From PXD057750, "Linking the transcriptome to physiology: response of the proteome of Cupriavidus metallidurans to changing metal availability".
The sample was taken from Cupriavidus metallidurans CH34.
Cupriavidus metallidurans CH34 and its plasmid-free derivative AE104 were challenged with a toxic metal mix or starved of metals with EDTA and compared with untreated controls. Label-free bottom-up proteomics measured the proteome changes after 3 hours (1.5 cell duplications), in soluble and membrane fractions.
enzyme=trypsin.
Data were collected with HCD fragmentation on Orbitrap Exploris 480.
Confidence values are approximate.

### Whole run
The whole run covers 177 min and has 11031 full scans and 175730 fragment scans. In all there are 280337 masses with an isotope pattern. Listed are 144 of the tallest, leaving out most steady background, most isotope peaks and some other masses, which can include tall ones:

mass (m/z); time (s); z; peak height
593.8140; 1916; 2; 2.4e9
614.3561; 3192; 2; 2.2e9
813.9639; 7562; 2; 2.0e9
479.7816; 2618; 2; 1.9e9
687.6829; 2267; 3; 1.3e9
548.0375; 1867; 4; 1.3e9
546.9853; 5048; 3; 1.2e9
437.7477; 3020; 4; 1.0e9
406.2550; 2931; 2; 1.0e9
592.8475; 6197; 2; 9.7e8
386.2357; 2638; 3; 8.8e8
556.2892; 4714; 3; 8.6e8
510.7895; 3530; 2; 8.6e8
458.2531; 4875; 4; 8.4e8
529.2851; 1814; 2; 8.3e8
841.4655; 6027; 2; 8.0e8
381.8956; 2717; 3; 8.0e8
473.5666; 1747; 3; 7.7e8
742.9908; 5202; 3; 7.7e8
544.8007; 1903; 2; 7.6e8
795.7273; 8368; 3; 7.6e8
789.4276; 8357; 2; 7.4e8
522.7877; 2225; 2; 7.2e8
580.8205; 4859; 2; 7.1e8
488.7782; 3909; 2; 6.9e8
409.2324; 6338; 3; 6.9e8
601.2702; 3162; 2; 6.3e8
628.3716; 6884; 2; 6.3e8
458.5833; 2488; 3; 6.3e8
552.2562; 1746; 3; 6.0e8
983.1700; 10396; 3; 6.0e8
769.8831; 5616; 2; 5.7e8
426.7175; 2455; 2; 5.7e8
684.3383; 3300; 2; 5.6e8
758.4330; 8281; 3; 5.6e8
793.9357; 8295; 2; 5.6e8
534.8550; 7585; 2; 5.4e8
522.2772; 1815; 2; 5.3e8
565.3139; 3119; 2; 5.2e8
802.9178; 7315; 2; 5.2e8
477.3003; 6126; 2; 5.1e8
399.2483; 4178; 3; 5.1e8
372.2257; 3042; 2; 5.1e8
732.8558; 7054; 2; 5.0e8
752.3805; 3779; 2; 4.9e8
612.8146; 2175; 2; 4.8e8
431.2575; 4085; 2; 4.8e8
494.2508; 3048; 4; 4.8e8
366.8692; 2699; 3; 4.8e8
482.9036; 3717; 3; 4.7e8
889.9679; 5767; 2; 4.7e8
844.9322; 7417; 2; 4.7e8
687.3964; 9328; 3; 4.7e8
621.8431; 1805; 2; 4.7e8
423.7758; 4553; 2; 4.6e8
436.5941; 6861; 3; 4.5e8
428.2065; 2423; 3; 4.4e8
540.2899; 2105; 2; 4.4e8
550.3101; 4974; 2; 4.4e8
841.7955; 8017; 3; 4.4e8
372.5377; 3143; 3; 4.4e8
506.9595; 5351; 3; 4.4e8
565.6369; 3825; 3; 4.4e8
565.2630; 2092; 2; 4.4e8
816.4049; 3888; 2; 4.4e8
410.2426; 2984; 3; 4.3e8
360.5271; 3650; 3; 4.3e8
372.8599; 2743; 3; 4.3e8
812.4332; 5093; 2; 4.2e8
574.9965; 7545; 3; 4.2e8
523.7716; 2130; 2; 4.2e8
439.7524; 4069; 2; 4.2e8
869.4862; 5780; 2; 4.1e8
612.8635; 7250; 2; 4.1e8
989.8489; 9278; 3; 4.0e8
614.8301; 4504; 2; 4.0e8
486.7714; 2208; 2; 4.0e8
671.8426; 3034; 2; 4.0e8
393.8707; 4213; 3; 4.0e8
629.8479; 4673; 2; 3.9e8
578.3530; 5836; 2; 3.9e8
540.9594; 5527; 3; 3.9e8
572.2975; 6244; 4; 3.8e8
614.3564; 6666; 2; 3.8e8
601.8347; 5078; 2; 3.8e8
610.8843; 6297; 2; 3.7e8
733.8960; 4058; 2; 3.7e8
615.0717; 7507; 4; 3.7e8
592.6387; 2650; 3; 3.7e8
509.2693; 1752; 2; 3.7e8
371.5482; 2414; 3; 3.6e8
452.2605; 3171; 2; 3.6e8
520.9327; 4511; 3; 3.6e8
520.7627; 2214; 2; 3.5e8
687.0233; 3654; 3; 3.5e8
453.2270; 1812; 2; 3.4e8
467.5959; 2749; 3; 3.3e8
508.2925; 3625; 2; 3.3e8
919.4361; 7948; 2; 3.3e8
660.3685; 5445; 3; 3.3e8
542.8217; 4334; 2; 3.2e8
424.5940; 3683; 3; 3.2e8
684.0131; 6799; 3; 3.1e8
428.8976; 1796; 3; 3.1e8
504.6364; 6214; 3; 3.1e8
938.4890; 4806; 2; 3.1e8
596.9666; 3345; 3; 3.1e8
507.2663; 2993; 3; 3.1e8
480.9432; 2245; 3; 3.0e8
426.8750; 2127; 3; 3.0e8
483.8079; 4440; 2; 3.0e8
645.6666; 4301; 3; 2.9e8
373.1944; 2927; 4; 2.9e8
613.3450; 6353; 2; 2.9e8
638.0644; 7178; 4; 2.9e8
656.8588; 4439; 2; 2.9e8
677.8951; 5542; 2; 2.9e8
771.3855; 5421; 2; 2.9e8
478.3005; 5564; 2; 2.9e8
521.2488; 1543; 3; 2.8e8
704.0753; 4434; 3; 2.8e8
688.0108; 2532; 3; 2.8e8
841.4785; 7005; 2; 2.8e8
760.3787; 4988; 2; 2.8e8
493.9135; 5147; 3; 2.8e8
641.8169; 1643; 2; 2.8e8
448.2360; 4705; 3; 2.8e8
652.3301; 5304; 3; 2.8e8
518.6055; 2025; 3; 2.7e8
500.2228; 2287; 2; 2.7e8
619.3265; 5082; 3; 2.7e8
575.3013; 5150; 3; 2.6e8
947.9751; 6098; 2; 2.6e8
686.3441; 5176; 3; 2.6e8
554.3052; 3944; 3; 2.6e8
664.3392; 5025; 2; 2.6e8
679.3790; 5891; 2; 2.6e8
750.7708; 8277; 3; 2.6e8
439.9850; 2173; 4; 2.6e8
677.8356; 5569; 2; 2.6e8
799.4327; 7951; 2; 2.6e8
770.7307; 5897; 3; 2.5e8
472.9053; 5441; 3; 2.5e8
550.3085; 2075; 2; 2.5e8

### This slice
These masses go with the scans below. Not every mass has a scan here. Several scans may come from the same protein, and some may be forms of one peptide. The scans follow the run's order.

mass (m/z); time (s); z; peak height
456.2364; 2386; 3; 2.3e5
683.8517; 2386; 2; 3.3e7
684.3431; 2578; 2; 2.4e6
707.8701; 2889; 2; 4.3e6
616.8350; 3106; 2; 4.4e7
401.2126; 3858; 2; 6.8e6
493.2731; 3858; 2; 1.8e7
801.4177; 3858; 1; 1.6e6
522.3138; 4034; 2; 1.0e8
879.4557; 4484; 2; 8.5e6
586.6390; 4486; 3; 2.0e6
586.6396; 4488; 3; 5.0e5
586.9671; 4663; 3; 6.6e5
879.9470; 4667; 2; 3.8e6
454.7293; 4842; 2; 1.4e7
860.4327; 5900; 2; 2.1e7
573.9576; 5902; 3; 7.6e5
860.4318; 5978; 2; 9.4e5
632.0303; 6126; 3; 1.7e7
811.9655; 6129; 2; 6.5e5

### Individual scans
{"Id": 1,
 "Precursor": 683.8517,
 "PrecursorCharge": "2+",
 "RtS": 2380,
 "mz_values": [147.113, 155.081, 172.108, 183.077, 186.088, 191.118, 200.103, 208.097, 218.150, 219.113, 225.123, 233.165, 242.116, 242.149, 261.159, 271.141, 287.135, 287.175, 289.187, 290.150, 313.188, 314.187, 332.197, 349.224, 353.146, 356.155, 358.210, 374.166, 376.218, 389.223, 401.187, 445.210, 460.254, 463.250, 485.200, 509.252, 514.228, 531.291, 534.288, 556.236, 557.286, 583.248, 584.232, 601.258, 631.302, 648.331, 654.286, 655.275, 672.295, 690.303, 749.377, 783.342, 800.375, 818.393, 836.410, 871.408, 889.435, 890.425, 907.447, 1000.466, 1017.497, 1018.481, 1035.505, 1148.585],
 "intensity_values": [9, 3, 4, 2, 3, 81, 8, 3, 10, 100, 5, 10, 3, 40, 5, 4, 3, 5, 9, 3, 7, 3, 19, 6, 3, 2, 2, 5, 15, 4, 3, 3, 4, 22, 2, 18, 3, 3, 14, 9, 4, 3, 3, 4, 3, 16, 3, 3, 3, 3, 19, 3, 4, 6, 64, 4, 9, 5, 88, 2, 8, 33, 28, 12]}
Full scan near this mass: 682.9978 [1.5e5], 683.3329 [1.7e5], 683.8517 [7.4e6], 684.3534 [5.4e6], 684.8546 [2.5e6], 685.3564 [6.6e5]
Possible peptides:
#1 AFLQASTNASSAAK	very strong
Protein: Extra-cytoplasmic Solute Receptor (bug, Q1LMH8)
Peak annotations:
b2 219.113
y10 907.447
a2 191.118
y9 836.410
int LQ 242.149
y11-NH3 1018.481
y11 1035.505
y5 463.250
b3 332.197
y8 749.377
y11-H2O(2+) 509.252
y7 648.331
y4 376.218
y6 534.288
y12 1148.585
y2 218.150
int FL-CO 233.165
y10-H2O 889.435
y1 147.113
y3 289.187
int QA 200.103
y11-H2O 1017.497
int LQA 313.188
y9-H2O 818.393
int ASTN 374.166
int FL 261.159
y10-NH3 890.425
int QA-CO 172.108
b4 460.254
y7-NH3 631.302
int QAS 287.135
b5 531.291
int NA 186.088
b3-H2O 314.187
y4-H2O 358.210

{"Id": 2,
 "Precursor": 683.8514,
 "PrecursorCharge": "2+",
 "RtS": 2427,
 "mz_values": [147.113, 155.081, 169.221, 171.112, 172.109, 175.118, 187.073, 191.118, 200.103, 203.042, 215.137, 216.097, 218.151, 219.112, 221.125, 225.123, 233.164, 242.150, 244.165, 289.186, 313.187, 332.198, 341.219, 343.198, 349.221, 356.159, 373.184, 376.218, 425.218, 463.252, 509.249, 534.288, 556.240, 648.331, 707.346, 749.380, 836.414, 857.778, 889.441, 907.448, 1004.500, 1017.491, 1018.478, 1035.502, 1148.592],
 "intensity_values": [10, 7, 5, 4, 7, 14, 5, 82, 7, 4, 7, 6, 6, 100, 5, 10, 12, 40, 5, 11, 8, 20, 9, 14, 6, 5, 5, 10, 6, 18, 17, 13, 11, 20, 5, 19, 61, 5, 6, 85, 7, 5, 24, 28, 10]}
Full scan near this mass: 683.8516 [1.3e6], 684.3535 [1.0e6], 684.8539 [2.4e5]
Same precursor as scan 1. Shared peaks include scan 1's y5, y6, y7, y8, y9, y10, y11 and y12.
Possible peptides:
#1 AFLQASTNASSAAK	very strong
Protein: Extra-cytoplasmic Solute Receptor (bug, Q1LMH8)
Peak annotations:
b2 219.112
y10 907.448
a2 191.118
y9 836.414
int LQ 242.150
y11 1035.502
y11-NH3 1018.478
y7 648.331
b3 332.198
y8 749.380
y5 463.252
y11-H2O(2+) 509.249
y6 534.288
y3 289.186
y4 376.218
y1 147.113
y12 1148.592
int LQA 313.187
int QA-CO 172.109
int QA 200.103
y10-H2O 889.441
int TN 216.097
y2 218.151
y11-H2O 1017.491

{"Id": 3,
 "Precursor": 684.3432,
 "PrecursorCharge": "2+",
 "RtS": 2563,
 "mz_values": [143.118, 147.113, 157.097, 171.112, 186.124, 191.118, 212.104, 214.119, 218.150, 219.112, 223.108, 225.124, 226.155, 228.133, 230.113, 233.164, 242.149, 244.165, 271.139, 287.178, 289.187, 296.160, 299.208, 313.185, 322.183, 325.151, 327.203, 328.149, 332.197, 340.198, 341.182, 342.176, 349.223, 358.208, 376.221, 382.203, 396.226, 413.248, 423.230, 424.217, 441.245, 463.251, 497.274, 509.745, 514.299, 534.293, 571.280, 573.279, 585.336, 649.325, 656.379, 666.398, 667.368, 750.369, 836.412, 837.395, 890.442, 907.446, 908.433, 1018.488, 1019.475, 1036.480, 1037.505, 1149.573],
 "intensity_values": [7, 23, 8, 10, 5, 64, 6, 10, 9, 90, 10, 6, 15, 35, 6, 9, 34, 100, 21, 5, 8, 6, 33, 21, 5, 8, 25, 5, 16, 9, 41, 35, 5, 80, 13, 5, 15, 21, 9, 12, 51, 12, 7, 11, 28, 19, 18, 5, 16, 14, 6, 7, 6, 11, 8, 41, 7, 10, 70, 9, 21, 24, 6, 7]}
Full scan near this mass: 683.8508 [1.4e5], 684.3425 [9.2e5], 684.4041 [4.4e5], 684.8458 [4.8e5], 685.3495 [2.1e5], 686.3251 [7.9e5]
Against scan 1, this peptide measures about 0.98 Da heavier. Recurring here: scan 1's b2, b3, y1, y2, y3, y4, y5 and y6. Moved by the same mass: that scan's y7 to 649.325, y8 to 750.369, y9 to 837.395, y10 to 908.433, y11 to 1036.480.
Possible peptides:
#1 AFLQASTN[Deamidated]ASSAAK	very strong
Protein: Extra-cytoplasmic Solute Receptor (bug, Q1LMH8)
Peak annotations:
b2 219.112
y4-H2O 358.208
y10 908.433
a2 191.118
y9 837.395
int LQ 242.149
y11 1036.480
y1 147.113
int LQA 313.185
y11-NH3 1019.475
y6 534.293
b3 332.197
y7 649.325
y4 376.221
y5 463.251
y11-H2O(2+) 509.745
y8 750.369
y11-H2O 1018.488
y2 218.150
y3 289.187
y12 1149.573
int SAA-H2O 212.104
int SAA 230.113

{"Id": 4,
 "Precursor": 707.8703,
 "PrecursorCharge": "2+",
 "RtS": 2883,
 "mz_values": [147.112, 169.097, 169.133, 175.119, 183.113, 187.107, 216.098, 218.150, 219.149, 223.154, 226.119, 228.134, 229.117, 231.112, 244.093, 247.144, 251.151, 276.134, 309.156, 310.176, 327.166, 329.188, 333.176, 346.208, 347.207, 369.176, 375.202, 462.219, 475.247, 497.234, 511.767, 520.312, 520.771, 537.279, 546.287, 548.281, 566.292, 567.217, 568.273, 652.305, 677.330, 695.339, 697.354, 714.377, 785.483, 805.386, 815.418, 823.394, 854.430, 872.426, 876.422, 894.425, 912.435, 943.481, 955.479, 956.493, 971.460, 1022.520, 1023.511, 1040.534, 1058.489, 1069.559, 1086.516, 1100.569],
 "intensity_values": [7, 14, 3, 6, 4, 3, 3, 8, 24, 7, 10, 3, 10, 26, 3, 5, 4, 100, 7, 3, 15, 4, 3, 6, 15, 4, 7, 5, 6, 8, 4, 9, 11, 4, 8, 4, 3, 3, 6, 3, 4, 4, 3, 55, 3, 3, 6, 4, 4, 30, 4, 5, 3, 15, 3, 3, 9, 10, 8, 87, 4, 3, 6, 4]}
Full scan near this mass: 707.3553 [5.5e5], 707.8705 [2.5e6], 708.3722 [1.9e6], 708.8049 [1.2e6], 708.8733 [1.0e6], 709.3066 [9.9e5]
Possible peptides:
#1 GAFVPAGTPAAEQAK	very strong
Protein: Extra-cytoplasmic Solute Receptor (bug, Q1LMH8)
Peak annotations:
b3 276.134
y11 1040.534
y7 714.377
int FV-CO 219.149
int PAGT 327.166
y10 943.481
a4 347.207
int PA 169.097
y11(2+) 520.771
y11-H2O 1022.520
int PAG 226.119
y5 546.287
y11-NH3 1023.511
int PAAEQ 497.234
y2 218.150
y1 147.112
b4 375.202
y8 815.418
y4 475.247
int PAAEQA 568.273
y3 346.208
int FV 247.144
int PAAE 369.176
y11-H2O(2+) 511.767
y9-H2O 854.430
y7-NH3 697.354

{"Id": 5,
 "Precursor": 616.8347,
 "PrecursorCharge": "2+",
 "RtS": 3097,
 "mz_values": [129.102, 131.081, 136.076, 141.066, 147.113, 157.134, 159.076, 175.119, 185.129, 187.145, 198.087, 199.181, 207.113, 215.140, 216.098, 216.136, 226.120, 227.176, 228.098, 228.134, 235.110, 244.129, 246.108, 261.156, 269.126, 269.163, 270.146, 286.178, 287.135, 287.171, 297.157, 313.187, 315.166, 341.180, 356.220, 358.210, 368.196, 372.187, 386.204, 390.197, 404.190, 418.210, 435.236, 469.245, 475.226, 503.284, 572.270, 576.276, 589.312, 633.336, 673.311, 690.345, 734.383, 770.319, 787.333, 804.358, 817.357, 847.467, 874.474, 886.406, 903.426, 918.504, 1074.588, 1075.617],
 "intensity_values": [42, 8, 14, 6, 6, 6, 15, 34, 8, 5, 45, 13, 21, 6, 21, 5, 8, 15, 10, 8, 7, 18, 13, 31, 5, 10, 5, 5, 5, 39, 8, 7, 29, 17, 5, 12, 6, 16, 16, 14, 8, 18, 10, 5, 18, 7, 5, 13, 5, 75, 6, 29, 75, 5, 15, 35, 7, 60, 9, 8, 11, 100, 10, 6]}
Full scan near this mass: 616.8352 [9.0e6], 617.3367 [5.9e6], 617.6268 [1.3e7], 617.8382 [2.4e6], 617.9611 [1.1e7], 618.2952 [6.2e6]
Possible peptides:
#1 ASGVAITPTPYR	very strong
Protein: Extra-cytoplasmic Solute Receptor (bug, Q1LMH8)
Peak annotations:
y8 918.504
y6 734.383
y5 633.336
y7 847.467
b3-H2O 198.087
a4 287.171
y1 175.119
b4 315.166
b3 216.098
int SGV 244.129
y3-NH3 418.210
b5 386.204
b2 159.076
immonium Y 136.076
a5 358.210
y3 435.236
y10 1074.588
a2 131.081
int GVA 228.134
b4-H2O 297.157
int AI 185.129
int SGV-H2O 226.120
int IT 215.140
b5-H2O 368.196
b2-H2O 141.066
int AI-CO 157.134
int AIT 286.178
int IT-CO 187.145

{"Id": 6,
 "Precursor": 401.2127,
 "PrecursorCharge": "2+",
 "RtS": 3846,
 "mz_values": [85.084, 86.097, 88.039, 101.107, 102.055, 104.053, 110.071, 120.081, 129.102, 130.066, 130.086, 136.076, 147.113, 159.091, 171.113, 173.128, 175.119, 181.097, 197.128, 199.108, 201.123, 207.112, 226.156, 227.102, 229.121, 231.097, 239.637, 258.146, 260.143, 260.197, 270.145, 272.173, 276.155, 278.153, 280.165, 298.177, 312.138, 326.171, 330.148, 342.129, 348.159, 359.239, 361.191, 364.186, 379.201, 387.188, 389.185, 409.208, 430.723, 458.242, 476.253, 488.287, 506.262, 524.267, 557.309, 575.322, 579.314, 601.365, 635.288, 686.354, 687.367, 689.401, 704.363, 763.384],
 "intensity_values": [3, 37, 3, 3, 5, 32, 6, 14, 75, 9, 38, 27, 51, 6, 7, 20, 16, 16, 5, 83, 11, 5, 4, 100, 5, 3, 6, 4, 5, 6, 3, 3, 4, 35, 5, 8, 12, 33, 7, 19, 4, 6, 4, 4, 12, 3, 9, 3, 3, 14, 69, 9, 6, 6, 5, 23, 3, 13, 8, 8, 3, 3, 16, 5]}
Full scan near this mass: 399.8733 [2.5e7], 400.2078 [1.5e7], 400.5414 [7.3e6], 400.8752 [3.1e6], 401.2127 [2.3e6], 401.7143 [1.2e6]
Possible peptides:
#1 PEVPTMK	very strong
Protein: Extra-cytoplasmic Solute Receptor (bug, Q1LMH8)
Peak annotations:
b2 227.102
a2 199.108
y1-H2O 129.102
y4 476.253
y1 147.113
y1-NH3 130.086
y2 278.153
b3 326.171
immonium M 104.053
y5 575.322
y6 704.363
y4-H2O 458.242
y3 379.201
int PTM-H2O 312.138
a3 298.177
y6-H2O 686.354
int PTM 330.148
b5-H2O 506.262
b5 524.267
immonium E 102.055
y2-H2O 260.143
y5-H2O 557.309
int VP 197.128
y3-H2O 361.191
immonium K 101.107

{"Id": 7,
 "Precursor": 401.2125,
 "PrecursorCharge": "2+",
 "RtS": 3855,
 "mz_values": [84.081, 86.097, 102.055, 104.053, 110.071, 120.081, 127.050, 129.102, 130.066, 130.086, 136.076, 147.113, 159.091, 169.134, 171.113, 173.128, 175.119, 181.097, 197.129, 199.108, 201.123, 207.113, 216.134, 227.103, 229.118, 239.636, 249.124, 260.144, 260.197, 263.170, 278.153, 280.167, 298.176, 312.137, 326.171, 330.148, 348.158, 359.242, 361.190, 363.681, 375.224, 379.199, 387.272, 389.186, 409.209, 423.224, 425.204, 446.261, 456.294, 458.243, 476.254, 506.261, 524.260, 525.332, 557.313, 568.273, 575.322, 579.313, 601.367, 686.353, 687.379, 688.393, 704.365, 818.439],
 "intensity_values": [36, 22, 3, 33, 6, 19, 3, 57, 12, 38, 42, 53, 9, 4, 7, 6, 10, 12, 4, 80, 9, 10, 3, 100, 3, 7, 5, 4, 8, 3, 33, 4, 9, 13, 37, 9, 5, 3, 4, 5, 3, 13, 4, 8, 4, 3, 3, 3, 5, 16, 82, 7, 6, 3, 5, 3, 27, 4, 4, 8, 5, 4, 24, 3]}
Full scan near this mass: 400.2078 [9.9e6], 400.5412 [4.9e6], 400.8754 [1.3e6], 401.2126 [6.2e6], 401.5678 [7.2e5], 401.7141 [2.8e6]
Same precursor as scan 6 and at about the same time. Recurring here: that scan's b2, b3, y1, y2, y3, y4, y5 and y6.
Possible peptides:
#1 PEVPTMK	very strong
Protein: Extra-cytoplasmic Solute Receptor (bug, Q1LMH8)
Peak annotations:
b2 227.103
y4 476.254
a2 199.108
y1-H2O 129.102
y1 147.113
y1-NH3 130.086
b3 326.171
immonium K-NH3 84.081
immonium M 104.053
y2 278.153
y5 575.322
y6 704.365
y4-H2O 458.243
y3 379.199
int PTM-H2O 312.137
a3 298.176
int PTM 330.148
int EV-CO 201.123
y6-H2O 686.353
b5-H2O 506.261
y5-H2O 557.313
y2-H2O 260.144
y3-H2O 361.190
int VP-CO 169.134
int VP 197.129
int EV 229.118
immonium E 102.055
b4 423.224

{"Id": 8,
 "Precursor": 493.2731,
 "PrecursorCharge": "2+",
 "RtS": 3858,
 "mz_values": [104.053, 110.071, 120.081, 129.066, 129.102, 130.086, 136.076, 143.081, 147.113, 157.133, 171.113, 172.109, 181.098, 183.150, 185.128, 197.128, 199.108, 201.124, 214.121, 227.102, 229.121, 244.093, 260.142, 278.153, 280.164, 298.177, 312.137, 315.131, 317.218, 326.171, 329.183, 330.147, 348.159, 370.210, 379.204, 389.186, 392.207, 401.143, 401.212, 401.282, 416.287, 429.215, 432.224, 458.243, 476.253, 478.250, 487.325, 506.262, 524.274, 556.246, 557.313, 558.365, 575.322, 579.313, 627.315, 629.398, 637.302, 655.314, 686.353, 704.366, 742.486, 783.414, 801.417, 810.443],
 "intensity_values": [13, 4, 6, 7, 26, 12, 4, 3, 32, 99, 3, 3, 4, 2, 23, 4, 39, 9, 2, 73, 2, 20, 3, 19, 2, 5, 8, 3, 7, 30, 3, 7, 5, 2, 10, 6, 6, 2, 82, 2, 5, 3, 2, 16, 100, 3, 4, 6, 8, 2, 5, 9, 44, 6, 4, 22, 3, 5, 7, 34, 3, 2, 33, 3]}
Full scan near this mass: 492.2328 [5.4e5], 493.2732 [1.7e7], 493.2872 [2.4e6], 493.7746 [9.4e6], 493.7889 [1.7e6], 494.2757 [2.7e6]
Compared with scan 6, this peptide measures about 184.12 Da heavier. The two peak together, so the shorter may have broken off the longer in the ion source. Recurring here: scan 6's y1, y2, y3, y4, y5 and y6.
Possible peptides:
#1 ALPEVPTMK	very strong
Protein: Extra-cytoplasmic Solute Receptor (bug, Q1LMH8)
Peak annotations:
y4 476.253
a2 157.133
y7(2+) 401.212
int PE 227.102
y5 575.322
int PT 199.108
y6 704.366
y7 801.417
y1 147.113
int PEV 326.171
y1-H2O 129.102
b2 185.128
y2 278.153
y4-H2O 458.243
immonium M 104.053
y1-NH3 130.086
y3 379.204
int PTM-H2O 312.137
int PEVPT 524.274
y6-H2O 686.353
int PTM 330.147
y7-H2O(2+) 392.207
y5-H2O 557.313
int VPT 298.177
int PEVPTM 655.314
int PT-H2O 181.098
int VP 197.128
int PT-CO 171.113
y2-H2O 260.142
int VPTM 429.215
int VPT-H2O 280.164
y7-H2O 783.414
Further peaks fit a co-eluting peptide: AGDIAAAVGLK, 2+, precursor 493.29. Ions: b2 129.066, b3 244.093, y3 317.218, y4 416.287, y5 487.325, y6 558.365, y7 629.398, y8 742.486

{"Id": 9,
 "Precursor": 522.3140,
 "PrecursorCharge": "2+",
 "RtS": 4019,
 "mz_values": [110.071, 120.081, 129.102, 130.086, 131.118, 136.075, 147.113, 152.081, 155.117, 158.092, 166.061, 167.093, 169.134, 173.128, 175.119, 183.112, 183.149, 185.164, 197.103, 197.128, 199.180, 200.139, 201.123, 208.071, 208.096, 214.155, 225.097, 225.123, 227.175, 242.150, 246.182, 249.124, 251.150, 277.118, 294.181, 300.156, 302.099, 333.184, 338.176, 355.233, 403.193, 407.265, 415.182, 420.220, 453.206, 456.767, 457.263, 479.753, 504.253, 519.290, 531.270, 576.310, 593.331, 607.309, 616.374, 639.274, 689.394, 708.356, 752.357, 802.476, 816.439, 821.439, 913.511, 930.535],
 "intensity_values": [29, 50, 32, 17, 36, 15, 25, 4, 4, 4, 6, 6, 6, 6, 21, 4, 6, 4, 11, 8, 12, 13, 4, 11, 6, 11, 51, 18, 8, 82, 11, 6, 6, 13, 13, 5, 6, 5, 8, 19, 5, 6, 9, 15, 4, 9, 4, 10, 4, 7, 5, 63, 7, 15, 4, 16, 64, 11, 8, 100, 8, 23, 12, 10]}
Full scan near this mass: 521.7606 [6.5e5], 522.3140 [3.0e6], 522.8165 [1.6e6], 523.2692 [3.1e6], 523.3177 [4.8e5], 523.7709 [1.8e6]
Possible peptides:
#1 IQLLGVSGTR	very strong
Protein: Extra-cytoplasmic Solute Receptor (bug, Q1LMH8)
Peak annotations:
y8 802.476
b2 242.150
y7 689.394
y6 576.310
y1 175.119
b3 355.233
b2-NH3 225.123
y4 420.220
int LL-CO 199.180
y9-NH3 913.511
a2 214.155
y9 930.535
y9-H2O(2+) 456.767
int LL 227.175
y5 519.290
y4-NH3 403.193
y3 333.184
y9-NH3(2+) 457.263
y1-NH3 158.092

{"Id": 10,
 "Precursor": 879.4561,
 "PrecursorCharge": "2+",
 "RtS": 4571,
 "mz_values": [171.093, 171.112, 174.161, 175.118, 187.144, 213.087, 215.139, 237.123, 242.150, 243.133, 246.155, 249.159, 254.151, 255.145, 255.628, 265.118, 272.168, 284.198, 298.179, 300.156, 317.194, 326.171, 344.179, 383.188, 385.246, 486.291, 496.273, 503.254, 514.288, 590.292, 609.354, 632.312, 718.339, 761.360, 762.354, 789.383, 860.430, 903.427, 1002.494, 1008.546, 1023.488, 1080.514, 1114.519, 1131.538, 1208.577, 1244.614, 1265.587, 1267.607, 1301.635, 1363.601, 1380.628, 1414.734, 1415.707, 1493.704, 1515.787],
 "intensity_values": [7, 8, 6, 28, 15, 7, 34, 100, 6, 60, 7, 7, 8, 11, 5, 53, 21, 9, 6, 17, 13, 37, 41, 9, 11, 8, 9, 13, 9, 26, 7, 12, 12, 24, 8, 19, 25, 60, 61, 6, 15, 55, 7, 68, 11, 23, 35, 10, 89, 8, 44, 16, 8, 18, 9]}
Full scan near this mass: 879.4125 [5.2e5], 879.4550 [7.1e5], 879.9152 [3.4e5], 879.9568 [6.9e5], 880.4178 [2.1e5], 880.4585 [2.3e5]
Possible peptides:
#1 LETLGLEVNAQSGEAAR	very strong
Protein: Extra-cytoplasmic Solute Receptor (bug, Q1LMH8)
Peak annotations:
y13 1301.635
y11 1131.538
y10 1002.494
b2 243.133
y9 903.427
b3 344.179
b3-H2O 326.171
a2 215.139
y1 175.118
y6 590.292
y12 1244.614
y8 789.383
int GLE 300.156
y14 1414.734
y5 503.254
y3 317.194
y7 718.339
int TLGL 385.246
b5 514.288
int LGL 284.198
b5-H2O 496.273
y15 1515.787
int LG 171.112
a5 486.291
y11-NH3 1114.519
y2 246.155
b6-H2O 609.354

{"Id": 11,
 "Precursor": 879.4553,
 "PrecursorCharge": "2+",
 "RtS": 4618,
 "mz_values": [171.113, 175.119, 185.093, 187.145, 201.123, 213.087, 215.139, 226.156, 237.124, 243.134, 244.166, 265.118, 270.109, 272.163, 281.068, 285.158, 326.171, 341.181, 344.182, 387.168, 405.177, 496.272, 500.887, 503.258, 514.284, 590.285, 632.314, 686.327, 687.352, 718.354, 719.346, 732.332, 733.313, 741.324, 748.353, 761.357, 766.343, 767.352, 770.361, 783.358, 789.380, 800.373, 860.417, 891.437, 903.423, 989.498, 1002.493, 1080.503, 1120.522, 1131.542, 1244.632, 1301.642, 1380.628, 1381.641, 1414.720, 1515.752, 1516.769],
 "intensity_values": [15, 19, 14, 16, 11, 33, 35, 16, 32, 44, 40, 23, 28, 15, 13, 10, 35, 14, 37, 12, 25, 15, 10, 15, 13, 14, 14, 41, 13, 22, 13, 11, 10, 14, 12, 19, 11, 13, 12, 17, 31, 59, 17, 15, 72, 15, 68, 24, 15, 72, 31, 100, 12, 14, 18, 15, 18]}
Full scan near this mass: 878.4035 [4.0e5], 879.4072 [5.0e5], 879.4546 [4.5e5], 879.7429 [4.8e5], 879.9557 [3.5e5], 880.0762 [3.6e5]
The same precursor as scan 10. The peaks in common include that scan's y7, y8, y9, y10, y11, y12, y13 and y14.
Possible peptides:
#1 LETLGLEVNAQSGEAAR	very strong
Protein: Extra-cytoplasmic Solute Receptor (bug, Q1LMH8)
Peak annotations:
y13 1301.642
y11 1131.542
y9 903.423
y10 1002.493
b2 243.134
b3 344.182
a2 215.139
b3-H2O 326.171
y8 789.380
y12 1244.632
y7 718.354
y1 175.119
y14 1414.720
int LG 171.113
y15 1515.752
b5-H2O 496.272
y5 503.258
y6 590.285
b5 514.284

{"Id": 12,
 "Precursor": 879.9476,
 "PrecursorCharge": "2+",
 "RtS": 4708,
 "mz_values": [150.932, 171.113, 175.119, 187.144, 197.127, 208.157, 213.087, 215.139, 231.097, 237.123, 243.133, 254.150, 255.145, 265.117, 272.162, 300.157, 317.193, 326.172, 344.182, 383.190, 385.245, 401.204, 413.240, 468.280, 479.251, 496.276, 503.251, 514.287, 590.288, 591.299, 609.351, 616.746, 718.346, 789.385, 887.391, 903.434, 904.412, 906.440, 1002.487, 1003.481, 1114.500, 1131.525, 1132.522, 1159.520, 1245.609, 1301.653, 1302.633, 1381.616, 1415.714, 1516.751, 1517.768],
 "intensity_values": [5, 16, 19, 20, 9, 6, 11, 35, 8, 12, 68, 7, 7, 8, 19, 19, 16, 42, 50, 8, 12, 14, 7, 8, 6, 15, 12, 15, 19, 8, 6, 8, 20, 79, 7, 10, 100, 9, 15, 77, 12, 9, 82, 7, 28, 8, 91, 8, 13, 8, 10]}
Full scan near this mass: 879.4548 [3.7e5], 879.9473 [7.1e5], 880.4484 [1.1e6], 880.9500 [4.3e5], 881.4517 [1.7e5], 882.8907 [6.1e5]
Compared with scan 10, the neutral mass is about 0.98 Da heavier. Recurring here: scan 10's b2, b3, b5, y1, y3, y6, y7 and y8. Moved by the same mass: that scan's y9 to 904.412, y10 to 1003.481, y11 to 1132.522, y12 to 1245.609, y13 to 1302.633.
Possible peptides:
#1 LETLGLEVN[Deamidated]AQSGEAAR	very strong
Protein: Extra-cytoplasmic Solute Receptor (bug, Q1LMH8)
Peak annotations:
y9 904.412
y13 1302.633
y11 1132.522
y8 789.385
y10 1003.481
b2 243.133
b3 344.182
b3-H2O 326.172
a2 215.139
y12 1245.609
y7 718.346
y1 175.119
y6 590.288
int GLE 300.157
int TLG 272.162
y3 317.193
int LG 171.113
b5-H2O 496.276
b5 514.287
int ETLG 401.204
y14 1415.714
int TLGL 385.245
int ET-H2O 213.087
int ET 231.097
y15 1516.751
int LGLE 413.240
y9-NH3 887.391
int TLG-H2O 254.150

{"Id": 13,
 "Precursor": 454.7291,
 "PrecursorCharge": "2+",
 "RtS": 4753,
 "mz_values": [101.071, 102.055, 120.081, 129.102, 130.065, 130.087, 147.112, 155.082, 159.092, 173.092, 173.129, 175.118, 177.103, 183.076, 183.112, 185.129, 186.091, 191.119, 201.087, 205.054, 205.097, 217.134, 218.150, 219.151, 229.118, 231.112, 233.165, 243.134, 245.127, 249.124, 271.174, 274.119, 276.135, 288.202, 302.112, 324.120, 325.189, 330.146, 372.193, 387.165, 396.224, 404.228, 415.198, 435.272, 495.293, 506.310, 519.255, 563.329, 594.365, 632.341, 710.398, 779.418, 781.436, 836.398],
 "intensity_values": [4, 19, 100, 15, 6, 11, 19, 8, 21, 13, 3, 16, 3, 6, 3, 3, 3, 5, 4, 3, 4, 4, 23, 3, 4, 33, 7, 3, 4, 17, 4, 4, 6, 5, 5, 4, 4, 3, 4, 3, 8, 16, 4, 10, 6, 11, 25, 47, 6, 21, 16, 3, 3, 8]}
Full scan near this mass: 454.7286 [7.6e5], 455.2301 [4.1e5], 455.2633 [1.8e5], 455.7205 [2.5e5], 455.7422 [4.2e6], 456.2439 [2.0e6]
Possible peptides:
#1 EFLDWAK	very strong
Protein: Extra-cytoplasmic Solute Receptor (bug, Q1LMH8)
Peak annotations:
immonium F 120.081
y4 519.255
y2 218.150
immonium W 159.092
y5 632.341
y1 147.112
a1 102.055
a2 249.124
y3 404.228
y1-H2O 129.102
y1-NH3 130.087
int DW 302.112
int LD 229.118
int DW-CO 274.119
b3-H2O 372.193
int LDW 415.198
y6 779.418

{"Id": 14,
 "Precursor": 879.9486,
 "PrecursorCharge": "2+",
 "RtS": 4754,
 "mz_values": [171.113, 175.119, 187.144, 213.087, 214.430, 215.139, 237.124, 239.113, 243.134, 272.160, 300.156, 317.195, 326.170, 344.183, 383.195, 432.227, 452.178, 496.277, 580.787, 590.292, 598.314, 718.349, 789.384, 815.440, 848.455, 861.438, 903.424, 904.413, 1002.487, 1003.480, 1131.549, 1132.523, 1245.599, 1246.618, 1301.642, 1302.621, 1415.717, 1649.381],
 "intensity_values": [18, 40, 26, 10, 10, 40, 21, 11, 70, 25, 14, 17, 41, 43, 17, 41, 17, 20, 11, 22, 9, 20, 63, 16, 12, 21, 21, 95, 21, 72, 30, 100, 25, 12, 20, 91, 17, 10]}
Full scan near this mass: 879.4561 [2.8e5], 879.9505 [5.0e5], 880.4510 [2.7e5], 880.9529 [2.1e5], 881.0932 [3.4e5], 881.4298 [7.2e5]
Same precursor as scan 12. Recurring here: that scan's y7, y8, y9, y10, y11, y12, y13 and y14.
Possible peptides:
#1 LETLGLEVN[Deamidated]AQSGEAAR	very strong
Protein: Extra-cytoplasmic Solute Receptor (bug, Q1LMH8)
Peak annotations:
y11 1132.523
y9 904.413
y13 1302.621
y10 1003.480
b2 243.134
y8 789.384
b3 344.183
b3-H2O 326.170
y1 175.119
a2 215.139
y12 1245.599
int TLG 272.160
y6 590.292
b5-H2O 496.277
y7 718.349
int LG 171.113
y3 317.195
y14 1415.717
int GLE 300.156

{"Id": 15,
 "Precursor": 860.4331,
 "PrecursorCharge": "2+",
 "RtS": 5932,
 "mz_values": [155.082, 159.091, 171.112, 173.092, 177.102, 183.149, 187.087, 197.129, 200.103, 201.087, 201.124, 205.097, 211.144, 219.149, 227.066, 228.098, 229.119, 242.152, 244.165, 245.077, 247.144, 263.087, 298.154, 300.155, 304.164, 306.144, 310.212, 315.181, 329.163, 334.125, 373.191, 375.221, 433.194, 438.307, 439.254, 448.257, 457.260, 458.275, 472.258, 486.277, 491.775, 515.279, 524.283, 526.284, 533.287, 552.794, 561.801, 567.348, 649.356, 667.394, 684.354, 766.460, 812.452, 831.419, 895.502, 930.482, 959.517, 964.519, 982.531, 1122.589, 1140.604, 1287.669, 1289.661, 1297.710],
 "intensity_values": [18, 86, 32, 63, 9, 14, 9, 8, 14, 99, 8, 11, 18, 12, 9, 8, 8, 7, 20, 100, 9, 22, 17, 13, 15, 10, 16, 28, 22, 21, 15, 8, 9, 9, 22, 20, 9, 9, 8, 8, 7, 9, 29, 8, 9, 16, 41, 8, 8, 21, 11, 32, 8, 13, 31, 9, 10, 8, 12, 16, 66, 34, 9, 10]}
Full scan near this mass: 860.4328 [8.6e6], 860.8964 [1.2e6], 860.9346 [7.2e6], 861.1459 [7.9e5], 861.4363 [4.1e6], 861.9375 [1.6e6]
Possible peptides:
#1 AAWKPIVESTGFVAED	very strong
Protein: Extra-cytoplasmic Solute Receptor (bug, Q1LMH8)
Peak annotations:
y2-H2O 245.077
int AE 201.087
immonium W 159.091
b11 1140.604
int AE-CO 173.092
b11-H2O(2+) 561.801
b12 1287.669
int VA 171.112
b7 766.460
b8 895.502
int WK 315.181
y2 263.087
b3 329.163
b4-H2O 439.254
y3 334.125
b6 667.394
b8(2+) 448.257
int PI 211.144
int PIV 310.212
b11-H2O 1122.589
int GFV 304.164
int PI-CO 183.149
int VAE 300.155
int FV-CO 219.149
b9 982.531
int GF 205.097
int TGF 306.144
y4 433.194
int KPIV 438.307
int FV 247.144
int GF-CO 177.102
b4 457.260
b10-H2O(2+) 533.287
int VE-CO 201.124
int VE 229.119
int PIVES 526.284
b9-H2O 964.519
b9(2+) 491.775

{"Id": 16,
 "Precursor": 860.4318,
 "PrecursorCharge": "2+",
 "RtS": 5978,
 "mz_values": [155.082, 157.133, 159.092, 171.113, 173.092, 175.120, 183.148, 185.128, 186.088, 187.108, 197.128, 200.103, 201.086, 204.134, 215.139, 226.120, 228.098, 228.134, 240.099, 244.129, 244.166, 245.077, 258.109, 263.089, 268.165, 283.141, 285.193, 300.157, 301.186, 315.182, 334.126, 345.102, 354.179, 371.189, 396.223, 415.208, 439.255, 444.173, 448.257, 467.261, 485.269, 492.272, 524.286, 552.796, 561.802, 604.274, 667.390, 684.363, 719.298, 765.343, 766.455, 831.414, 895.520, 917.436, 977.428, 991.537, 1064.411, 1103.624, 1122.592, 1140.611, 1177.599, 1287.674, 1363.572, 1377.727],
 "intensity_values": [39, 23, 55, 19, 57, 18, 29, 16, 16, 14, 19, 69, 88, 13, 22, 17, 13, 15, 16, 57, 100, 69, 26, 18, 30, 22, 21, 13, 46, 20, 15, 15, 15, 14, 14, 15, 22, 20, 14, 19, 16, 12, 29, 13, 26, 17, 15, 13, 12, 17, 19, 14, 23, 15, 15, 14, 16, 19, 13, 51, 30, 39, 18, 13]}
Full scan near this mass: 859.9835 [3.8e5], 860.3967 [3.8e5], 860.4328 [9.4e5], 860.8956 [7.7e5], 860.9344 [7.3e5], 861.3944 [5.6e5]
Same precursor as scan 15. The peaks in common include scan 15's b6, b7, b8, b8(2+), b11, b12, y2 and y3.
Possible peptides:
#1 AAWKPIVESTGFVAED	strong
Protein: Extra-cytoplasmic Solute Receptor (bug, Q1LMH8)
Peak annotations:
y2-H2O 245.077
immonium W 159.092
b11 1140.611
b12 1287.674
b11-H2O(2+) 561.802
b8 895.520
b8-H2O(2+) 439.255
b7 766.455
y2 263.089
y3 334.126
b6 667.390
b8(2+) 448.257
b11-H2O 1122.592
int VAE 300.157

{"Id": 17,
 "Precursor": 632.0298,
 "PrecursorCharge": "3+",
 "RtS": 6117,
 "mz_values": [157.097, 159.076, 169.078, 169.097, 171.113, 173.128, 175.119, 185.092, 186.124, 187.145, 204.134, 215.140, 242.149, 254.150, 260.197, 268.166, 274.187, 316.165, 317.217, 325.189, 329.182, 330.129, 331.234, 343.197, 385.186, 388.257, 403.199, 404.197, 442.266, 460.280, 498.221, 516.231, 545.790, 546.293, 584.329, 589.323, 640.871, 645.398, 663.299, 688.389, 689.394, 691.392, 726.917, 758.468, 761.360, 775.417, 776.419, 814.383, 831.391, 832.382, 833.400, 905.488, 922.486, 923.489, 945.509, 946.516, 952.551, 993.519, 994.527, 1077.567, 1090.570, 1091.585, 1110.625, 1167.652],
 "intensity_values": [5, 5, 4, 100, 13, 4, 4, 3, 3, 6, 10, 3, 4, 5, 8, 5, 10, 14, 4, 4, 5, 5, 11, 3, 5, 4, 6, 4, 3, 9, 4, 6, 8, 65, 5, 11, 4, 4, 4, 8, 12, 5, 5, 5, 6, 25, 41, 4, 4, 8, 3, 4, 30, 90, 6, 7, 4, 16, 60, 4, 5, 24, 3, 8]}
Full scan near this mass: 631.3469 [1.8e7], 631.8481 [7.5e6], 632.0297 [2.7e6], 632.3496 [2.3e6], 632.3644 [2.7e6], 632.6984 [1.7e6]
Possible peptides:
#1 ASLGLATIGSAGHLGTVALGK	strong
Protein: Extra-cytoplasmic Solute Receptor (bug, Q1LMH8)
Peak annotations:
y2 204.134
y13 1167.652
b4 329.182
b3-H2O 254.150
y8 758.468
y16(2+) 726.917
b2 159.076
y13(2+) 584.329
y15(2+) 691.392
y3 317.217
y14(2+) 640.871
y10 952.551
y7 645.398
y4 388.257
b5 442.266
y12 1110.625
y2-H2O 186.124
Further peaks fit a co-eluting peptide: GIPAFSVEEALK, 2+, precursor 630.85. Ions: b2 171.113, y2 260.197, b3 268.166, y3 331.234, y6 688.389, y7 775.417, y8 922.486, y9 993.519, y10 1090.570

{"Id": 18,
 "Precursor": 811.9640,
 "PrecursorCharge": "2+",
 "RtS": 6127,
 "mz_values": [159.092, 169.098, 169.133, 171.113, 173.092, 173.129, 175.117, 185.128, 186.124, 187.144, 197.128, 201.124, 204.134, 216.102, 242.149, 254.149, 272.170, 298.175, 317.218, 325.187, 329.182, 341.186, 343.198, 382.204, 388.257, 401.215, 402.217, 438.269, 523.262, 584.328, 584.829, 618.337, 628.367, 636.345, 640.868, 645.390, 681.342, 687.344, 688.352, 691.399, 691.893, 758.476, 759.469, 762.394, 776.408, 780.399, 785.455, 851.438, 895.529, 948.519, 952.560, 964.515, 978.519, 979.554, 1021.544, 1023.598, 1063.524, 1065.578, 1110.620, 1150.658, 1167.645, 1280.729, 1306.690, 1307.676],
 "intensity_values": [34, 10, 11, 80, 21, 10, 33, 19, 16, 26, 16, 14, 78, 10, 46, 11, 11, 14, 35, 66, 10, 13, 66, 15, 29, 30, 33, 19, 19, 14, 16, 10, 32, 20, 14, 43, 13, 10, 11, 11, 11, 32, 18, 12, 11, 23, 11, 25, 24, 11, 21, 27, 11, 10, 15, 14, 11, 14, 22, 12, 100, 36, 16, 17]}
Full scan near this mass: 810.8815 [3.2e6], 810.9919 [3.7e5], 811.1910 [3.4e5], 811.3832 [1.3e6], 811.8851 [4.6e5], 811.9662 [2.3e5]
Relative to scan 17, this peptide measures about 271.15 Da lighter. Recurring here: that scan's y7, y8, y10, y12, y13, y13(2+), y14(2+) and y15(2+). Shifted by that mass: that scan's b5 to 171.113 (b2 here).
Possible peptides:
#1 GLATIGSAGHLGTVALGK	very strong
Protein: Extra-cytoplasmic Solute Receptor (bug, Q1LMH8)
Peak annotations:
y13 1167.645
b2 171.113
y2 204.134
b4-H2O 325.187
b4 343.198
b3 242.149
y7 645.390
y14 1280.729
y3 317.218
y7-NH3 628.367
y8 758.476
y4 388.257
y9 895.529
y12 1110.620
y10 952.560
int AT 173.092
b5-H2O 438.269
int LA 185.128
y2-H2O 186.124
y13(2+) M+1 584.829
b15 1306.690
y13(2+) 584.328
int TV 201.124
y14(2+) 640.868
y11 1023.598
b11 978.519
y15(2+) 691.399
int IGSA 329.182
int TV-CO 173.129
b14(2+) 618.337

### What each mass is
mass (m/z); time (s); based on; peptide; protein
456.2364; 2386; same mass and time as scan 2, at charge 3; AFLQASTNASSAAK; bug
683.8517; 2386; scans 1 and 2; AFLQASTNASSAAK; bug
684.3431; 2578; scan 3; AFLQASTN[Deamidated]ASSAAK; bug
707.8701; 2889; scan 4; GAFVPAGTPAAEQAK; bug
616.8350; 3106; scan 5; ASGVAITPTPYR; bug
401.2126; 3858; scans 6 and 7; PEVPTMK; bug
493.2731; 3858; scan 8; ALPEVPTMK; bug
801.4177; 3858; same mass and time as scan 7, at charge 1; PEVPTMK; bug
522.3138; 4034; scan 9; IQLLGVSGTR; bug
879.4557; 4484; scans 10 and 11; LETLGLEVNAQSGEAAR; bug
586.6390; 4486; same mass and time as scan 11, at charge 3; LETLGLEVNAQSGEAAR; bug
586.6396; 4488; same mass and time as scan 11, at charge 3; LETLGLEVNAQSGEAAR; bug
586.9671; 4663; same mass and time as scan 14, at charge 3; LETLGLEVN[Deamidated]AQSGEAAR; bug
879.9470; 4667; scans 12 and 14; LETLGLEVN[Deamidated]AQSGEAAR; bug
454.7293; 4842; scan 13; EFLDWAK; bug
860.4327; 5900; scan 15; AAWKPIVESTGFVAED; bug
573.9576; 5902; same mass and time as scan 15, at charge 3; AAWKPIVESTGFVAED; bug
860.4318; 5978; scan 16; AAWKPIVESTGFVAED; bug
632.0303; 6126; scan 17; ASLGLATIGSAGHLGTVALGK; bug
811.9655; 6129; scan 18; GLATIGSAGHLGTVALGK; bug

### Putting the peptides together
- Scans 1, 2, 3, 4, 5, 6, 7, 8, 9, 10, 11, 12, 13, 14, 15, 16, 17 and 18: 11 peptides of Extra-cytoplasmic Solute Receptor (bug, Q1LMH8). These scans cover residues 146-152, 158-190, 223-232, 236-244, 259-273, 277-307 and 315-330 of its 330 residues.